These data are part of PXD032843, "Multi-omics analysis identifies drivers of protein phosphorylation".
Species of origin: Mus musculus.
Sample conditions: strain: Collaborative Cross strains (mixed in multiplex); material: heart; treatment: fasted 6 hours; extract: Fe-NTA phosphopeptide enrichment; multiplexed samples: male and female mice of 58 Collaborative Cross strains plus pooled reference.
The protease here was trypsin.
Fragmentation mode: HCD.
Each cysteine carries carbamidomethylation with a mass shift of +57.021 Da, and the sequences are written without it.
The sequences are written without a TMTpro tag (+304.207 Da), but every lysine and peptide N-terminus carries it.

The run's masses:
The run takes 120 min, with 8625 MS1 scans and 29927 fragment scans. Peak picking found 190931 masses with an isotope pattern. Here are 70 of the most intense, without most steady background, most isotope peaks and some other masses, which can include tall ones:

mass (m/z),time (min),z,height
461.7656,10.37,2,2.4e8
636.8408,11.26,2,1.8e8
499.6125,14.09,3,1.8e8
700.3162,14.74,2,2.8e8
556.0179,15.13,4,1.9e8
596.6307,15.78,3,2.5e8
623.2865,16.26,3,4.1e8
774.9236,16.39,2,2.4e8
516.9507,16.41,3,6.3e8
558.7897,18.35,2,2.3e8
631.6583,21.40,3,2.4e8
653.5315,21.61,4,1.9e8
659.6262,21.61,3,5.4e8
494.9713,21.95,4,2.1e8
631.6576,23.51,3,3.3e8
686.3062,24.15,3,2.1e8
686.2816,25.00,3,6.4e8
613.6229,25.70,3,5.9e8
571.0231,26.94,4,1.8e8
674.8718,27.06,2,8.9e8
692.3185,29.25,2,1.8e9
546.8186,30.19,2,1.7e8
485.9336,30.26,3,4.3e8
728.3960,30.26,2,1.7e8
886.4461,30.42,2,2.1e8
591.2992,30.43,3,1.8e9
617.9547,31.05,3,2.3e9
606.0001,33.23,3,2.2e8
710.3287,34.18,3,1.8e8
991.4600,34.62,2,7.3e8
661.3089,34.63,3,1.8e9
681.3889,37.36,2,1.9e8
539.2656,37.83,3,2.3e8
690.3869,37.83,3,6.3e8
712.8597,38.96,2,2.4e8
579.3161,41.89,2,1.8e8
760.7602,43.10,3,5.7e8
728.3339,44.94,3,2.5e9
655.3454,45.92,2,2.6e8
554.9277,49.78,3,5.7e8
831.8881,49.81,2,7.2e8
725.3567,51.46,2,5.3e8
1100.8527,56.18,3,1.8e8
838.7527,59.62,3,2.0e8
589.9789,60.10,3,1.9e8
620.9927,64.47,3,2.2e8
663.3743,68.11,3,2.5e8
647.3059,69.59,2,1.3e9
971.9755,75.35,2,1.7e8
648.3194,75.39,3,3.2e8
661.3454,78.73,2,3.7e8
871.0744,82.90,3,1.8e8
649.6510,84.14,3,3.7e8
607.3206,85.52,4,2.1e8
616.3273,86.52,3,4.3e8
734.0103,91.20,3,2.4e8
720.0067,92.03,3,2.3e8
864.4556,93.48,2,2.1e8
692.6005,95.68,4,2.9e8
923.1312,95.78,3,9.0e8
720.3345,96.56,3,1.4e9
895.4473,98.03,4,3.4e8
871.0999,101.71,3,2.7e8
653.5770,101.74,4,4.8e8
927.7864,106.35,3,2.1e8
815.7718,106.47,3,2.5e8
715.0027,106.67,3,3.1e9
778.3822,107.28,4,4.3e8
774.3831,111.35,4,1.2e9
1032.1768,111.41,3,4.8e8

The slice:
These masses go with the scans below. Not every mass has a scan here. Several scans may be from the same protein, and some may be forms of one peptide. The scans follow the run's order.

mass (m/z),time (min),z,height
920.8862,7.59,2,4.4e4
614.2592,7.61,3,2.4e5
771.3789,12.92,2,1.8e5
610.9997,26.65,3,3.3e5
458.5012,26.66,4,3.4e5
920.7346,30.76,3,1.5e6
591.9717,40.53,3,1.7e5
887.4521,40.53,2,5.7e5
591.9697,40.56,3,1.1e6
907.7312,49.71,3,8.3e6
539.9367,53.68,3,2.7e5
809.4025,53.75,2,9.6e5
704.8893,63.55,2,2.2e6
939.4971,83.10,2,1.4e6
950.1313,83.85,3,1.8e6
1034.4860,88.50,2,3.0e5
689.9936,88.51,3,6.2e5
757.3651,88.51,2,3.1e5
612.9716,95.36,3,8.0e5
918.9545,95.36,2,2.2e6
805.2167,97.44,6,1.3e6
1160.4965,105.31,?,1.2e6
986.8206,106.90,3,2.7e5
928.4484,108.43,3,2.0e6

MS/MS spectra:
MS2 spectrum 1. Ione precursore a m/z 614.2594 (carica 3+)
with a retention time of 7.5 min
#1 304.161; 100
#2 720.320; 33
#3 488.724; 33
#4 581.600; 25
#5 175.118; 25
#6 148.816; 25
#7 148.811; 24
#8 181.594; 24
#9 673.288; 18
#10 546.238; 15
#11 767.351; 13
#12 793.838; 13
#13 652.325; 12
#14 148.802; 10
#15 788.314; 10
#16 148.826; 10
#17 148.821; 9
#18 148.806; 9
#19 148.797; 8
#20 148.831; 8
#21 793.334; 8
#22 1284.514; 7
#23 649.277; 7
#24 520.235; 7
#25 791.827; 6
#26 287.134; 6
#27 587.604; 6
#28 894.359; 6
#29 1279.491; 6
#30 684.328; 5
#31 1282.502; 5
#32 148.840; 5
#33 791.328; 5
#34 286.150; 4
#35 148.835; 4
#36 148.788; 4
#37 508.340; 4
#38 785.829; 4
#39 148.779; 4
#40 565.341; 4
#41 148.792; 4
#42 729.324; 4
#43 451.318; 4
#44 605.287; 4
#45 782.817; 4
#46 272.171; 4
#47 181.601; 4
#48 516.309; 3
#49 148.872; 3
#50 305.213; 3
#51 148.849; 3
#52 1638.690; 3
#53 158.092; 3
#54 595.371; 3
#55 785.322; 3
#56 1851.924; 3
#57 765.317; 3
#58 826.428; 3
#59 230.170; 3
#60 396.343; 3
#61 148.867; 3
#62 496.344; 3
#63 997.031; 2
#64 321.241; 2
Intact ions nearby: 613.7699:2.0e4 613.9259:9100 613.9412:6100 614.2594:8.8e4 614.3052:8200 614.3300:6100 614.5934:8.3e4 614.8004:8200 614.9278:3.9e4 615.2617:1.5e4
Peaks accounted for:
mz,ion
158.092,y1-NH3
175.118,y1
286.150,y2-H2O
287.134,y2-NH3
304.161,y2
305.213,cleaved tag
488.724,y8^2+
520.235,y4
546.238,y9^2+
581.600,parent-H3PO4^3+
649.277,y5
652.325,b3-H3PO4
720.320,b10-H3PO4^2+
767.351,b4-H3PO4
Suggested sequence: YS(ph)DDGNRETDER
Probability: 99%

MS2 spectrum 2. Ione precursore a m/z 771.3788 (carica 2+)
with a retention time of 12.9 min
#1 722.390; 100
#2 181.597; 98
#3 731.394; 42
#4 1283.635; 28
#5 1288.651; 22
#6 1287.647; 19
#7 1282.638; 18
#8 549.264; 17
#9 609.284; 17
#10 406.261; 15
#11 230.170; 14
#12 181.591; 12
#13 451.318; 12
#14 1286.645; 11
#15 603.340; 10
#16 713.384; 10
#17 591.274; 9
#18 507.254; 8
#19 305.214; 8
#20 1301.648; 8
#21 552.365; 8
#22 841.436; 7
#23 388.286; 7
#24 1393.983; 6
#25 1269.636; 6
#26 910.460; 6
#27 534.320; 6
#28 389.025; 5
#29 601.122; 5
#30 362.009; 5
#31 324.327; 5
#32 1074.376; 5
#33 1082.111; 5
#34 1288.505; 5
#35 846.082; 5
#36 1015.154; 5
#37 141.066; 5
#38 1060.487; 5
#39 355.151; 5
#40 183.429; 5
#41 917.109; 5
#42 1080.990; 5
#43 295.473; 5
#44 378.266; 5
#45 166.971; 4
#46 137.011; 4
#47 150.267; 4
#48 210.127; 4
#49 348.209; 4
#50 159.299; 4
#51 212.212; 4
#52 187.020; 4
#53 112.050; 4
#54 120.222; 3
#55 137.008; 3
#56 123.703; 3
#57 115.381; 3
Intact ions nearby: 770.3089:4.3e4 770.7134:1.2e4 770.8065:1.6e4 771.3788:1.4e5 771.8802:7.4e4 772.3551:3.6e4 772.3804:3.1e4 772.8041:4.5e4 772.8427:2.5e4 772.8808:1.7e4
Peaks accounted for:
mz,ion
305.214,cleaved tag
378.266,a1
406.261,b1
451.318,y1
534.320,b2
552.365,y2
603.340,b3-H3PO4
722.390,parent-H3PO4^2+
841.436,y4
910.460,y5-H3PO4
Suggested sequence: TQS(ph)CETK
Probability: 75%

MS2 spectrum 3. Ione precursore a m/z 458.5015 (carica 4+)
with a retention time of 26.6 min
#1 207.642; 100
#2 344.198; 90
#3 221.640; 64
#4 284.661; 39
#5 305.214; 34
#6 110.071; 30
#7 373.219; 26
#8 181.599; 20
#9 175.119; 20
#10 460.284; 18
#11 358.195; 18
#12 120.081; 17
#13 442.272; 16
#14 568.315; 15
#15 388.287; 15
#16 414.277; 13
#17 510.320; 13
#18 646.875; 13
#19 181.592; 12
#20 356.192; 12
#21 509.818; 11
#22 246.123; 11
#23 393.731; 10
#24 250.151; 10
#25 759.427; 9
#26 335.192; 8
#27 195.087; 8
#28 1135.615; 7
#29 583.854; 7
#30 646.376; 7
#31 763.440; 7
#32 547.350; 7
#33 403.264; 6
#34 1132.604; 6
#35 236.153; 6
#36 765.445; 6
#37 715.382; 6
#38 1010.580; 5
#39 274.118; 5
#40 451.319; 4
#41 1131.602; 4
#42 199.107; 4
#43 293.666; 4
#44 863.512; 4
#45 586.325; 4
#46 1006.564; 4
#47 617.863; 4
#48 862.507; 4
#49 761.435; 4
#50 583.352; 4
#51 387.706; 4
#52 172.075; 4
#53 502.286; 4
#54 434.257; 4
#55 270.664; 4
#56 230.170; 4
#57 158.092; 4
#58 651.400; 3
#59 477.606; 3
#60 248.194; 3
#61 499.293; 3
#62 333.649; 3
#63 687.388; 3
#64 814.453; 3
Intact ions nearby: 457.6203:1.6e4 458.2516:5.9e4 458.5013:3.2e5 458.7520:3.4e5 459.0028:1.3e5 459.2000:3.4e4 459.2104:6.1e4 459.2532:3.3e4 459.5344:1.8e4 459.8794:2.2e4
Peaks accounted for:
mz,ion
110.071,imm H
120.081,imm F
158.092,y1-NH3
175.119,y1
199.107,internal-PT
221.640,b1^2+
250.151,b2^2+
284.661,b3-H3PO4^2+
305.214,cleaved tag
333.649,b3^2+
356.192,y3-NH3
358.195,b4-H3PO4^2+
373.219,y3
403.264,y4^2+
414.277,a1
442.272,b1
460.284,y5^2+
499.293,b2
509.818,y6^2+
510.320,y6^2+ 13C
547.350,internal-NK
568.315,b3-H3PO4
583.352,y7^2+
617.863,y8-H3PO4^2+
646.376,y9-H3PO4^2+
715.382,b4-H3PO4
814.453,b5-H3PO4
Suggested sequence: HGS(ph)FVNKPTR
Probability: 99%

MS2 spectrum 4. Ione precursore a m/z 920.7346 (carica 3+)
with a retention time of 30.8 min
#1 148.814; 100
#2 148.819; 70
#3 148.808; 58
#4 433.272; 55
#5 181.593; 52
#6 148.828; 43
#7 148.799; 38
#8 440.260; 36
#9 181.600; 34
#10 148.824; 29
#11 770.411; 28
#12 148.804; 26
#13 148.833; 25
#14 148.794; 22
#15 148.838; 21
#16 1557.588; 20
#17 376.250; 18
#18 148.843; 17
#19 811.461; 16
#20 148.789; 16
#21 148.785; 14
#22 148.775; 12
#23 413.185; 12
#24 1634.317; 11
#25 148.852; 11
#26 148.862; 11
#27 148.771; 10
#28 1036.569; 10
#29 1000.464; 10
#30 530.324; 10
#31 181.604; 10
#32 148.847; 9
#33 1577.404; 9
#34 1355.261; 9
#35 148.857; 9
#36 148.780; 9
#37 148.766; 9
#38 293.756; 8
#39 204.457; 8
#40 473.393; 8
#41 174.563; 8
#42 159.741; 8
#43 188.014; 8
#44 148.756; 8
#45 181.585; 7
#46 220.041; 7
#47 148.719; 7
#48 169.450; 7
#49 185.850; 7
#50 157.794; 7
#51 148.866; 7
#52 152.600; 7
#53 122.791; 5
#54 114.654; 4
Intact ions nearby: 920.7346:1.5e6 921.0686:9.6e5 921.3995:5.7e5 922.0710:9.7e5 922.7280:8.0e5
Peaks accounted for:
mz,ion
376.250,b1
433.272,b2
440.260,y4
530.324,b3
770.411,y8
811.461,b6
1000.464,y10
1036.569,b9
Suggested sequence: AGPPPSPGAPS(ph)DDDDDDAGTTPPAR
Probability: 90%

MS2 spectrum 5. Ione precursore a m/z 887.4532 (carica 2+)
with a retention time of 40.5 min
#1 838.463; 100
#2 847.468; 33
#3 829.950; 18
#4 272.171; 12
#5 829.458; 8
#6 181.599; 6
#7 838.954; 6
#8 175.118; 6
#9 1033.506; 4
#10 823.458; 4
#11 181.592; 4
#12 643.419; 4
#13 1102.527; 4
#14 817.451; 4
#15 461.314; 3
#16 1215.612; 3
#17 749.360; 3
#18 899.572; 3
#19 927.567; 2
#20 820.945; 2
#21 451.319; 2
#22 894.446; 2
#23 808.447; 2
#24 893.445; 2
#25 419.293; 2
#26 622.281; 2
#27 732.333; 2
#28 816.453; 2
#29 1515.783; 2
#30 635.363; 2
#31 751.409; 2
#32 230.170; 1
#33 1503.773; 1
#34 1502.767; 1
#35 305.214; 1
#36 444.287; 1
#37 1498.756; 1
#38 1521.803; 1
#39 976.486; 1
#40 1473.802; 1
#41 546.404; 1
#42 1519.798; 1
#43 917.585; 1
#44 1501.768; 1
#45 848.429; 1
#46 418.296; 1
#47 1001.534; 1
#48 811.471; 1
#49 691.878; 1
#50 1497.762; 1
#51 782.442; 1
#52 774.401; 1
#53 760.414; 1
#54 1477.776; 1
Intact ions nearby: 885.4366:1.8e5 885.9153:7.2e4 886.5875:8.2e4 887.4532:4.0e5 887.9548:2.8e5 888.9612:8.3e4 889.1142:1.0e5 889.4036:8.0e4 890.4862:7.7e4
Peaks accounted for:
mz,ion
175.118,y1
305.214,cleaved tag
461.314,b1
546.404,a2
635.363,b11-H3PO4^2+
643.419,b3-H3PO4
732.333,y7-NH3
749.360,y7
751.409,b13-H3PO4^2+
838.463,parent-H3PO4^2+
848.429,y8
927.567,b7-H3PO4
976.486,y10
1033.506,y11
1102.527,y12-H3PO4
1215.612,y13-H3PO4
Suggested sequence: RLS(ph)GGAVPSASMTR
Probability: 99%

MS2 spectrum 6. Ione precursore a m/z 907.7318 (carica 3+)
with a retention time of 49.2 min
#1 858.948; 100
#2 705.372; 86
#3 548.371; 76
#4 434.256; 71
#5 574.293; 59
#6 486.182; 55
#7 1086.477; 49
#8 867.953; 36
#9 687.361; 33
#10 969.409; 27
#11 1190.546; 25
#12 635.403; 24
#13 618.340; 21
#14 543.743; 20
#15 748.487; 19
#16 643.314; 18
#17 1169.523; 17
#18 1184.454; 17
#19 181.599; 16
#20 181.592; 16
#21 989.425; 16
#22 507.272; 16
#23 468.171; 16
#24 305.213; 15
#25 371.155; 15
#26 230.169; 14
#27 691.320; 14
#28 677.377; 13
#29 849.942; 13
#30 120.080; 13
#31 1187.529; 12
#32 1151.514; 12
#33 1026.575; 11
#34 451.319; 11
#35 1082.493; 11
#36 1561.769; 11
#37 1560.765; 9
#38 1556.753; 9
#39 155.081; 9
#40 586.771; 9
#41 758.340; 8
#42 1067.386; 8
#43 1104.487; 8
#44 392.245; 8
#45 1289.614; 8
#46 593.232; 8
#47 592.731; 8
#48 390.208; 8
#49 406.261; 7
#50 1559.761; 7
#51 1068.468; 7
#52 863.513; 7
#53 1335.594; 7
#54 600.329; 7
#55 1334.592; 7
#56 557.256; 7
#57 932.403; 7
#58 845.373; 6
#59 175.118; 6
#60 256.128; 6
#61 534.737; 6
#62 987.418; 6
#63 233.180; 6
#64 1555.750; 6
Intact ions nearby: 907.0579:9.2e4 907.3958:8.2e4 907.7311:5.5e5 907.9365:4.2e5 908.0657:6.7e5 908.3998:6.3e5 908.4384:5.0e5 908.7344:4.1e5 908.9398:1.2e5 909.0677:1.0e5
Peaks accounted for:
mz,ion
120.080,imm F
155.081,internal-PG
175.118,y1
256.128,internal-PGT
305.213,cleaved tag
371.155,internal-PGTD
390.208,y3
406.261,a1
434.256,b1
486.182,internal-PGTDD
543.743,y11-H3PO4^2+
574.293,y5
592.731,y11^2+
593.232,y11^2+ 13C
600.329,b3-H2O
618.340,b3
643.314,y6-H3PO4
677.377,a4
687.361,b4-H2O
705.372,b4
758.340,y7-H3PO4
845.373,y8-H3PO4
932.403,y9-H3PO4
989.425,y10-H3PO4
1086.477,y11-H3PO4
1184.454,y11
1187.529,y12-H3PO4
1190.546,b9
1289.614,b10
1334.592,y13-H3PO4
1335.594,y13-H3PO4 13C
Suggested sequence: EPSSPGTDDVFTPGSSDS(ph)PSSQR
Probability: 99%

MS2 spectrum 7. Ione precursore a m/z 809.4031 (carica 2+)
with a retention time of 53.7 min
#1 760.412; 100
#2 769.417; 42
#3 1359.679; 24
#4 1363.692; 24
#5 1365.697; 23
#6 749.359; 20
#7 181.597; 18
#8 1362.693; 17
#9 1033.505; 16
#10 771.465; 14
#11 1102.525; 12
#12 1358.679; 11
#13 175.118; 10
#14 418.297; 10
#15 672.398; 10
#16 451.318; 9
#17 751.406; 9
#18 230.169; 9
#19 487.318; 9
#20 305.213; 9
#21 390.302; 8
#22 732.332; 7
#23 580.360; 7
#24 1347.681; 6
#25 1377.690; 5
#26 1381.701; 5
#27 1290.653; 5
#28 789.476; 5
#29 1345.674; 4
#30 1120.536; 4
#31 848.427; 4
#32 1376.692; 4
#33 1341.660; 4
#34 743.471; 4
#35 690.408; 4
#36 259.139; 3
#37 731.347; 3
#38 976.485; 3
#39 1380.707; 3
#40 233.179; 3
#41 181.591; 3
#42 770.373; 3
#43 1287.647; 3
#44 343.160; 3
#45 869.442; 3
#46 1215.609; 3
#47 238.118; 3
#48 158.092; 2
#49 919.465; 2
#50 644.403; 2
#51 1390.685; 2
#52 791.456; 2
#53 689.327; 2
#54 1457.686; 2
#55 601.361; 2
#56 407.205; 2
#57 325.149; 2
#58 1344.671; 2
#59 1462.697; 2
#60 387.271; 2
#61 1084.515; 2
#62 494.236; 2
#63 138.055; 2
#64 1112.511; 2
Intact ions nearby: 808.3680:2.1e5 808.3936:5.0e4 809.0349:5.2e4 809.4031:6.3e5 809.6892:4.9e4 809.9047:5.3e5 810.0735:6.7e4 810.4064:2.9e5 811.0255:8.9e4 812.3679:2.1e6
Compared with scan 5, this peptide measures about 156.10 Da lighter. The peaks in common include that scan's y1, y7, y8, y10 and y11.
Peaks accounted for:
mz,ion
158.092,y1-NH3
175.118,y1
259.139,y2-NH3
305.213,cleaved tag
343.160,internal-PSAS
390.302,a1
407.205,y3
418.297,b1
487.318,b2-H3PO4
494.236,y4
601.361,b4-H3PO4
672.398,b5-H3PO4
731.347,y7-H2O
732.332,y7-NH3
749.359,y7
760.412,parent-H3PO4^2+
770.373,b5
771.465,b6-H3PO4
848.427,y8
869.442,b6
919.465,y9
976.485,y10
1033.505,y11
1102.525,y12-H3PO4
Suggested sequence: LS(ph)GGAVPSASMTR
Probability: 99%

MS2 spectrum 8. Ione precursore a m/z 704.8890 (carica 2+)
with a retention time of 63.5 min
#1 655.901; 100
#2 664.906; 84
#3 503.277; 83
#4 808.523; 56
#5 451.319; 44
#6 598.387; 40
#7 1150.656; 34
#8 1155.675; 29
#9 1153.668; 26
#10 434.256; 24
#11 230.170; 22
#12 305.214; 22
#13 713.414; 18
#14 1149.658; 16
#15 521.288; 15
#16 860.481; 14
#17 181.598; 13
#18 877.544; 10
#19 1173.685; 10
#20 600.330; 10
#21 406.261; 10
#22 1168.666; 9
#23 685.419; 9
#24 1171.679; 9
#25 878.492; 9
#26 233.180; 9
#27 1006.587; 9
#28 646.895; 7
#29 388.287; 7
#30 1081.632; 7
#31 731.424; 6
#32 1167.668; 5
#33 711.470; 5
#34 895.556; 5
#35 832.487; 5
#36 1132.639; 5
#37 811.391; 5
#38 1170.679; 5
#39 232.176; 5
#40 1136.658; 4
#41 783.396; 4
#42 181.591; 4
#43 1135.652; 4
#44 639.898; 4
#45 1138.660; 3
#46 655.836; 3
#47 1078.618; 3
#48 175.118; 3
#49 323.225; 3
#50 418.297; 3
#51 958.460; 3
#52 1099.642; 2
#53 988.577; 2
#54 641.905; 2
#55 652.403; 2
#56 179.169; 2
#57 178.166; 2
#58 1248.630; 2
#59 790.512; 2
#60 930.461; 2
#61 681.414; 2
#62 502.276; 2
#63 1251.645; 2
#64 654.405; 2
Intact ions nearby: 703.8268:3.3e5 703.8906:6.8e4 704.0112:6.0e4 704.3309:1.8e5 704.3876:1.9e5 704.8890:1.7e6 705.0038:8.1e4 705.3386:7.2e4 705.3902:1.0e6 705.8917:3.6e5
Peaks accounted for:
mz,ion
305.214,cleaved tag
406.261,b1
451.319,y1
598.387,y2
783.396,a5
811.391,b5
930.461,a6
958.460,b6
Suggested sequence: TSM(ox)GNFK
Probability: 30%

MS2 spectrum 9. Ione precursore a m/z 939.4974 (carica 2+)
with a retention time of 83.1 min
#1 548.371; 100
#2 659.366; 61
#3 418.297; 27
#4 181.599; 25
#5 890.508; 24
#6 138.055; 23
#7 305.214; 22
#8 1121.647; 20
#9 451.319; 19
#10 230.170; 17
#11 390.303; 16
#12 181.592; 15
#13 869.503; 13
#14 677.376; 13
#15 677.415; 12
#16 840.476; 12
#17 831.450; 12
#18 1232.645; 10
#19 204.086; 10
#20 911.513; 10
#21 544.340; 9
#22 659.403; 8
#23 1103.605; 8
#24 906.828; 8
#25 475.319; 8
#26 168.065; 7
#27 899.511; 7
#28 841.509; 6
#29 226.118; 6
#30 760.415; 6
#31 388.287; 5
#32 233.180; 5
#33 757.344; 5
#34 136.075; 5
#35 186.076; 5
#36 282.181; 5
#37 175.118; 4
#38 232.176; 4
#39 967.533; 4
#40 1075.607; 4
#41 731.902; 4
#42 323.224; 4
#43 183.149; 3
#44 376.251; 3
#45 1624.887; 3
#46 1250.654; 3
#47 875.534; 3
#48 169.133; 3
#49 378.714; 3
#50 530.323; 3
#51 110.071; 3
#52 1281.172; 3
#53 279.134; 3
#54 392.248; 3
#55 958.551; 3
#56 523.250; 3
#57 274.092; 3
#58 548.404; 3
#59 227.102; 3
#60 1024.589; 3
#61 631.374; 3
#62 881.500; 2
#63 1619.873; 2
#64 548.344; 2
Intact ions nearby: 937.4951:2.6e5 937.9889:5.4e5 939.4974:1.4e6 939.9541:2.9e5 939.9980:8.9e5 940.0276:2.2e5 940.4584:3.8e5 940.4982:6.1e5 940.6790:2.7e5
Peaks accounted for:
mz,ion
136.075,imm Y
227.102,internal-EP
282.181,internal-PLA
305.214,cleaved tag
390.303,a1
418.297,b1
451.319,y1
475.319,b2
544.340,b3-H3PO4
548.371,y2
659.366,b4-H3PO4
659.403,y3-H2O
677.415,y3
757.344,b4
840.476,y4
869.503,b6-H3PO4
890.508,parent-H3PO4^2+
911.513,y5
1024.589,y6
1103.605,b8-H3PO4
1121.647,y7
1232.645,b9-H3PO4
Suggested sequence: IGS(ph)DPLAYEPK
Probability: 99%

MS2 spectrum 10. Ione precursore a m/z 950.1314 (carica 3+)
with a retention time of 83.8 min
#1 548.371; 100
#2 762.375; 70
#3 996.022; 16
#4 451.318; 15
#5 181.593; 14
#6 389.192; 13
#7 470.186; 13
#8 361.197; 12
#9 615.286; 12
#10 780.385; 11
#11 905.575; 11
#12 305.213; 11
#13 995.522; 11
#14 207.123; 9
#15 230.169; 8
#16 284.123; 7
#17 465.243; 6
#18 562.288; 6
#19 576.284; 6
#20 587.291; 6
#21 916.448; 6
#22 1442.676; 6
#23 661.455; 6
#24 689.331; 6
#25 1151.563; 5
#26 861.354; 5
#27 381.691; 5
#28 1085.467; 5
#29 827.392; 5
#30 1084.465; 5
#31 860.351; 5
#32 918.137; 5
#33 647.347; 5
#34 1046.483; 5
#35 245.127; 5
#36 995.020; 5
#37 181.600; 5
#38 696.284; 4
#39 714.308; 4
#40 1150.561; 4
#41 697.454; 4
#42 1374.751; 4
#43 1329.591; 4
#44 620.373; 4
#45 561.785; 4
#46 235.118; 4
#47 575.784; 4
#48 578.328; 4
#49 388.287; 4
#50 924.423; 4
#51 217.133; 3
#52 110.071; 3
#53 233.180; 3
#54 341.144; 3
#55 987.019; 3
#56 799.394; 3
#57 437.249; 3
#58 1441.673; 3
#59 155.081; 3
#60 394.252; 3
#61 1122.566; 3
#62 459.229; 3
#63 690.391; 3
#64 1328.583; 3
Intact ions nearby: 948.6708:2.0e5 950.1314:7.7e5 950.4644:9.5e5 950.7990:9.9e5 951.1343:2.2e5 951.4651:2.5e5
Peaks accounted for:
mz,ion
110.071,imm H
155.081,internal-PG
207.123,internal-PH-CO
217.133,internal-PF-CO
235.118,internal-PH
245.127,internal-PF
284.123,internal-EPG
305.213,cleaved tag
341.144,internal-PGEG
389.192,internal-PGPH
437.249,a1
451.318,y1
465.243,b1
470.186,internal-PGEGE
548.371,y2
575.784,b8-H3PO4^2+
578.328,b2
615.286,internal-PGPHPE
647.347,b3-H3PO4
661.455,y3
762.375,b4-H3PO4
860.351,b4
861.354,b4 13C
905.575,y5
916.448,b6-H3PO4
995.020,y16^2+
995.522,y16^2+ 13C
996.022,y16^2+ 13C2
1085.467,b17-H2O^2+
1150.561,b8-H3PO4
1151.563,b8-H3PO4 13C
1374.751,y10
Suggested sequence: CLS(ph)DPGPHPEPGEGEPFIPK
Probability: 99%

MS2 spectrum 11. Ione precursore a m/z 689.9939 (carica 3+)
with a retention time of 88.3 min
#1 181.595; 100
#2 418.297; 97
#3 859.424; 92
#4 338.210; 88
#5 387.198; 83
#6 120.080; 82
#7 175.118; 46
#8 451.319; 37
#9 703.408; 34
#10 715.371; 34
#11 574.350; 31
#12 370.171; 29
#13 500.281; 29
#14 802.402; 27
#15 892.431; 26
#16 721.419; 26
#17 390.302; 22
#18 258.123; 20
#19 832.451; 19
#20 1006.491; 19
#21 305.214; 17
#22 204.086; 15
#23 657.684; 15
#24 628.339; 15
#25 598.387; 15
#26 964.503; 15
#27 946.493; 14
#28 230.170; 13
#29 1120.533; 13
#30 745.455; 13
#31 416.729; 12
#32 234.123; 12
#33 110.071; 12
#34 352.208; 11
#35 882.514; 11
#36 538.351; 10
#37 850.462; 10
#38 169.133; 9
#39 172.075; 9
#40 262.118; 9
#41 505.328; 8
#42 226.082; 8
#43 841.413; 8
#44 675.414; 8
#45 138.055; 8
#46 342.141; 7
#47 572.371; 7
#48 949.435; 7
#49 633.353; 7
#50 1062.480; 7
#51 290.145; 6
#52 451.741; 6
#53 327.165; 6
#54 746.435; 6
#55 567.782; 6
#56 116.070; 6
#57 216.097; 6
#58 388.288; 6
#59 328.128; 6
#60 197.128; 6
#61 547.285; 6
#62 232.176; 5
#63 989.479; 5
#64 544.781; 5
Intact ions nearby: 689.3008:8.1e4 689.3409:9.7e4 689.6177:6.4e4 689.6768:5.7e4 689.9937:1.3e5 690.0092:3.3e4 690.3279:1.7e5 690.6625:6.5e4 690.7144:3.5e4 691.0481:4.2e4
Peaks accounted for:
mz,ion
120.080,imm F
175.118,y1
216.097,internal-SQ
234.123,internal-NF-CO
262.118,internal-NF
290.145,y2
305.214,cleaved tag
370.171,y3-NH3
387.198,y3
390.302,a1
418.297,b1
500.281,y4
505.328,b2
574.350,b3-H3PO4
628.339,y5
715.371,y6
721.419,b4-H3PO4
802.402,y7
841.413,y8-H2O
850.462,b5-H3PO4
859.424,y8
964.503,b6-H3PO4
1006.491,y9
1062.480,b6
1120.533,y10
Suggested sequence: ISS(ph)FENFGSSQLPDR
Probability: 98%

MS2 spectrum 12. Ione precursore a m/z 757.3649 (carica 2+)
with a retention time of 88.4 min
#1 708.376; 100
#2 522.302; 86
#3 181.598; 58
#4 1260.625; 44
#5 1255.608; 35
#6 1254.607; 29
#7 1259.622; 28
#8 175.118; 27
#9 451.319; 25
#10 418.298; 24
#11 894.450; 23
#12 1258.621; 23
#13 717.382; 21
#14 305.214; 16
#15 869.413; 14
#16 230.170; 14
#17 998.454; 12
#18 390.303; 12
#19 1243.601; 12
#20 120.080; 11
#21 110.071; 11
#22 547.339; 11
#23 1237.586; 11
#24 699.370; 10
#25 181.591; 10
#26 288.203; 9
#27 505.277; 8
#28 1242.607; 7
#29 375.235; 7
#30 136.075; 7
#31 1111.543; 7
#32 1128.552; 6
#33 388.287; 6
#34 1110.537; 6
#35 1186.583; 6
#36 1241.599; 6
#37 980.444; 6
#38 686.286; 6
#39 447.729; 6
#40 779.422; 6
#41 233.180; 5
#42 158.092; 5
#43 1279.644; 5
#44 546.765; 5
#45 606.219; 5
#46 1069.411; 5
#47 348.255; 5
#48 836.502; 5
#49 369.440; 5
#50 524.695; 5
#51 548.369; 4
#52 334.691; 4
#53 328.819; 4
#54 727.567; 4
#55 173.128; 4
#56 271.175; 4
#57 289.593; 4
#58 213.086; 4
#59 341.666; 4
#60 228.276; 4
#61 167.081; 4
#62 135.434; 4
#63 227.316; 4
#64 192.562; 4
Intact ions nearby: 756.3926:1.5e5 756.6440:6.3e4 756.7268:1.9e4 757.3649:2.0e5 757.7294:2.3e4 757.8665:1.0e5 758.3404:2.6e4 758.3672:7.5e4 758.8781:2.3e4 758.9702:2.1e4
Peaks accounted for:
mz,ion
120.080,imm F
136.075,imm Y
158.092,y1-NH3
175.118,y1
271.175,y2-NH3
288.203,y2
305.214,cleaved tag
375.235,y3
390.303,a1
418.298,b1
505.277,y4-NH3
522.302,y4
547.339,b2
708.376,parent-H3PO4^2+
779.422,b4-H3PO4
869.413,y7-H3PO4
894.450,b5-H3PO4
998.454,y8-H3PO4
1128.552,b7-H3PO4
Suggested sequence: LEYS(ph)DFSIR
Probability: 99%

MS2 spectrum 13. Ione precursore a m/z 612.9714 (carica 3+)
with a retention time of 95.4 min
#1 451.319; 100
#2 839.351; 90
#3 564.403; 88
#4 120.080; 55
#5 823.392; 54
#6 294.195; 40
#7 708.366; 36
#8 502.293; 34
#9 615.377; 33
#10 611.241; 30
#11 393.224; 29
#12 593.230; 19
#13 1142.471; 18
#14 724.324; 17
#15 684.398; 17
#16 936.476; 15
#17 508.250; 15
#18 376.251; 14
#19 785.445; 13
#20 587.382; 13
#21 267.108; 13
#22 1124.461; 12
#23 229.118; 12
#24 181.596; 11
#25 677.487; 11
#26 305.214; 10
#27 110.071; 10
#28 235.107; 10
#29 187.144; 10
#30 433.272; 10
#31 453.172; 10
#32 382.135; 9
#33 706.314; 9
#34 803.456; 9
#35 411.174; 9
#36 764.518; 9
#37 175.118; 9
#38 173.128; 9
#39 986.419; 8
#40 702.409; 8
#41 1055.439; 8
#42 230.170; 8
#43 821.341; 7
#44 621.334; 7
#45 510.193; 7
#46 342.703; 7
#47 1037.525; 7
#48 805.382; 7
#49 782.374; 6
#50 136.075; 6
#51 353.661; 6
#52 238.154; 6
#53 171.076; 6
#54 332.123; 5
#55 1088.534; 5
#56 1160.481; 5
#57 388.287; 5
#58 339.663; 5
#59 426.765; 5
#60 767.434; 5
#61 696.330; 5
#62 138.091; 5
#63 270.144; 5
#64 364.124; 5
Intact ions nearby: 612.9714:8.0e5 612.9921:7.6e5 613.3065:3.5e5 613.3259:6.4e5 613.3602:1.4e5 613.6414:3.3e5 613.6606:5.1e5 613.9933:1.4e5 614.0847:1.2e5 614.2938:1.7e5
Peaks accounted for:
mz,ion
120.080,imm F
175.118,y1
305.214,cleaved tag
376.251,b1
393.224,y3
433.272,b2
502.293,b3-H3PO4
508.250,y4
615.377,b4-H3PO4
621.334,y5
702.409,b5-H3PO4
708.366,y6
782.374,b5-H2O
803.456,b6-H3PO4
805.382,y7-H2O
823.392,y7
936.476,y8
1037.525,y9
Suggested sequence: AGS(ph)ISTLDSLDFAR
Probability: 98%

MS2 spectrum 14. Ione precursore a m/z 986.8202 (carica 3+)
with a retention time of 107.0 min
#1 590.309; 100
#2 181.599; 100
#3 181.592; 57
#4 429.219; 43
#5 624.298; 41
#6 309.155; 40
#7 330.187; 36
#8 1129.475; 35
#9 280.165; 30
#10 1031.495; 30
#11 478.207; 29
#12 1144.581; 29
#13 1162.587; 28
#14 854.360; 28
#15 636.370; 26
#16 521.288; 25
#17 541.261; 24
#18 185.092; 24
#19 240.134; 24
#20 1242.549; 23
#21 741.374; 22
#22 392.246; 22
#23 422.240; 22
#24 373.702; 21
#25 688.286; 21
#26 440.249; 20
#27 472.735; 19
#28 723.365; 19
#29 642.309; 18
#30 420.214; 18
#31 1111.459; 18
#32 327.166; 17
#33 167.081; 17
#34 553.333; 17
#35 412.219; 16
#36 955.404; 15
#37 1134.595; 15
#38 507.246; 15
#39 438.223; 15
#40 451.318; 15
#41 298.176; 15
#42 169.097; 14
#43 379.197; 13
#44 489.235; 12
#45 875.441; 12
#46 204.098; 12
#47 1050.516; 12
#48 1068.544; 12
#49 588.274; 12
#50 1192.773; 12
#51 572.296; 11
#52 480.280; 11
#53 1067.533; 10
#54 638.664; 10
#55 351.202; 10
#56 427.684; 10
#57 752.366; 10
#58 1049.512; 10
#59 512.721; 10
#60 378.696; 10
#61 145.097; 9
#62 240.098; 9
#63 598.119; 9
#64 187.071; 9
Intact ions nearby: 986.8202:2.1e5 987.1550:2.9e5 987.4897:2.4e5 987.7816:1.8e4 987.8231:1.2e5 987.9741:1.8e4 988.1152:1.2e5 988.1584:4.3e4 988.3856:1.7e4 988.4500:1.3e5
Peaks accounted for: no assignments
Suggested sequence: no peptide assigned

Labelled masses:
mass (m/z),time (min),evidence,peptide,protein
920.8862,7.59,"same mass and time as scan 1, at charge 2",YS(ph)DDGNRETDER,Relch
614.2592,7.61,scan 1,YS(ph)DDGNRETDER,Relch
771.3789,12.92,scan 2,TQS(ph)CETK (uncertain),"Il16, if the peptide is right"
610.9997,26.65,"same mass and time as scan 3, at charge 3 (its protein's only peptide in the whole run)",HGS(ph)FVNKPTR,Shc1 (rests on one peptide)
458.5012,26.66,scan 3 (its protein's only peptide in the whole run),HGS(ph)FVNKPTR,Shc1 (rests on one peptide)
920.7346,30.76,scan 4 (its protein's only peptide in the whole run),AGPPPSPGAPS(ph)DDDDDDAGTTPPAR,Adrb1 (rests on one peptide)
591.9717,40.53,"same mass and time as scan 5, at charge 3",RLS(ph)GGAVPSASMTR,Ndrg4
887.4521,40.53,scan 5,RLS(ph)GGAVPSASMTR,Ndrg4
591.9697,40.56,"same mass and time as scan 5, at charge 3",RLS(ph)GGAVPSASMTR,Ndrg4
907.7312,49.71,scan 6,EPSSPGTDDVFTPGSSDS(ph)PSSQR,Slc9a1
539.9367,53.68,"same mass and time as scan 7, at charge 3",LS(ph)GGAVPSASMTR,Ndrg4
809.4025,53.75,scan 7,LS(ph)GGAVPSASMTR,Ndrg4
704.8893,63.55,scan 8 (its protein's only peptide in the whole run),TSM(ox)GNFK (only a guess),"Fam13c, if the peptide is right (rests on one peptide)"
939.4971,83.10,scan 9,IGS(ph)DPLAYEPK,Slc9a1
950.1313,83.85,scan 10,CLS(ph)DPGPHPEPGEGEPFIPK,Slc9a1
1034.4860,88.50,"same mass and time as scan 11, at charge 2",ISS(ph)FENFGSSQLPDR,Il16
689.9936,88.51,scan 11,ISS(ph)FENFGSSQLPDR,Il16
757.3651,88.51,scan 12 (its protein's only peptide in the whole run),LEYS(ph)DFSIR,Acyp2 (rests on one peptide)
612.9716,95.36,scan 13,AGS(ph)ISTLDSLDFAR,Relch
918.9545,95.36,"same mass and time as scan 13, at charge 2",AGS(ph)ISTLDSLDFAR,Relch
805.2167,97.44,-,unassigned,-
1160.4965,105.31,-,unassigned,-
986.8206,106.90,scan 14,unassigned,-
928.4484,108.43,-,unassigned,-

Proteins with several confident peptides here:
- Scans 1 and 13: 2 peptides of RAB11-binding protein RELCH (Relch, Q148V7). These scans cover residues 178-203 of its 1216 residues.
- Scans 5 and 7: 2 peptides of Protein NDRG4 (Ndrg4, Q8BTG7). These scans cover residues 296-309 of its 352 residues.
- Scans 6, 9 and 10: 3 peptides of Sodium/hydrogen exchanger 1 (Slc9a1, Q61165). These scans cover residues 705-715, 773-795 and 799-818 of its 820 residues.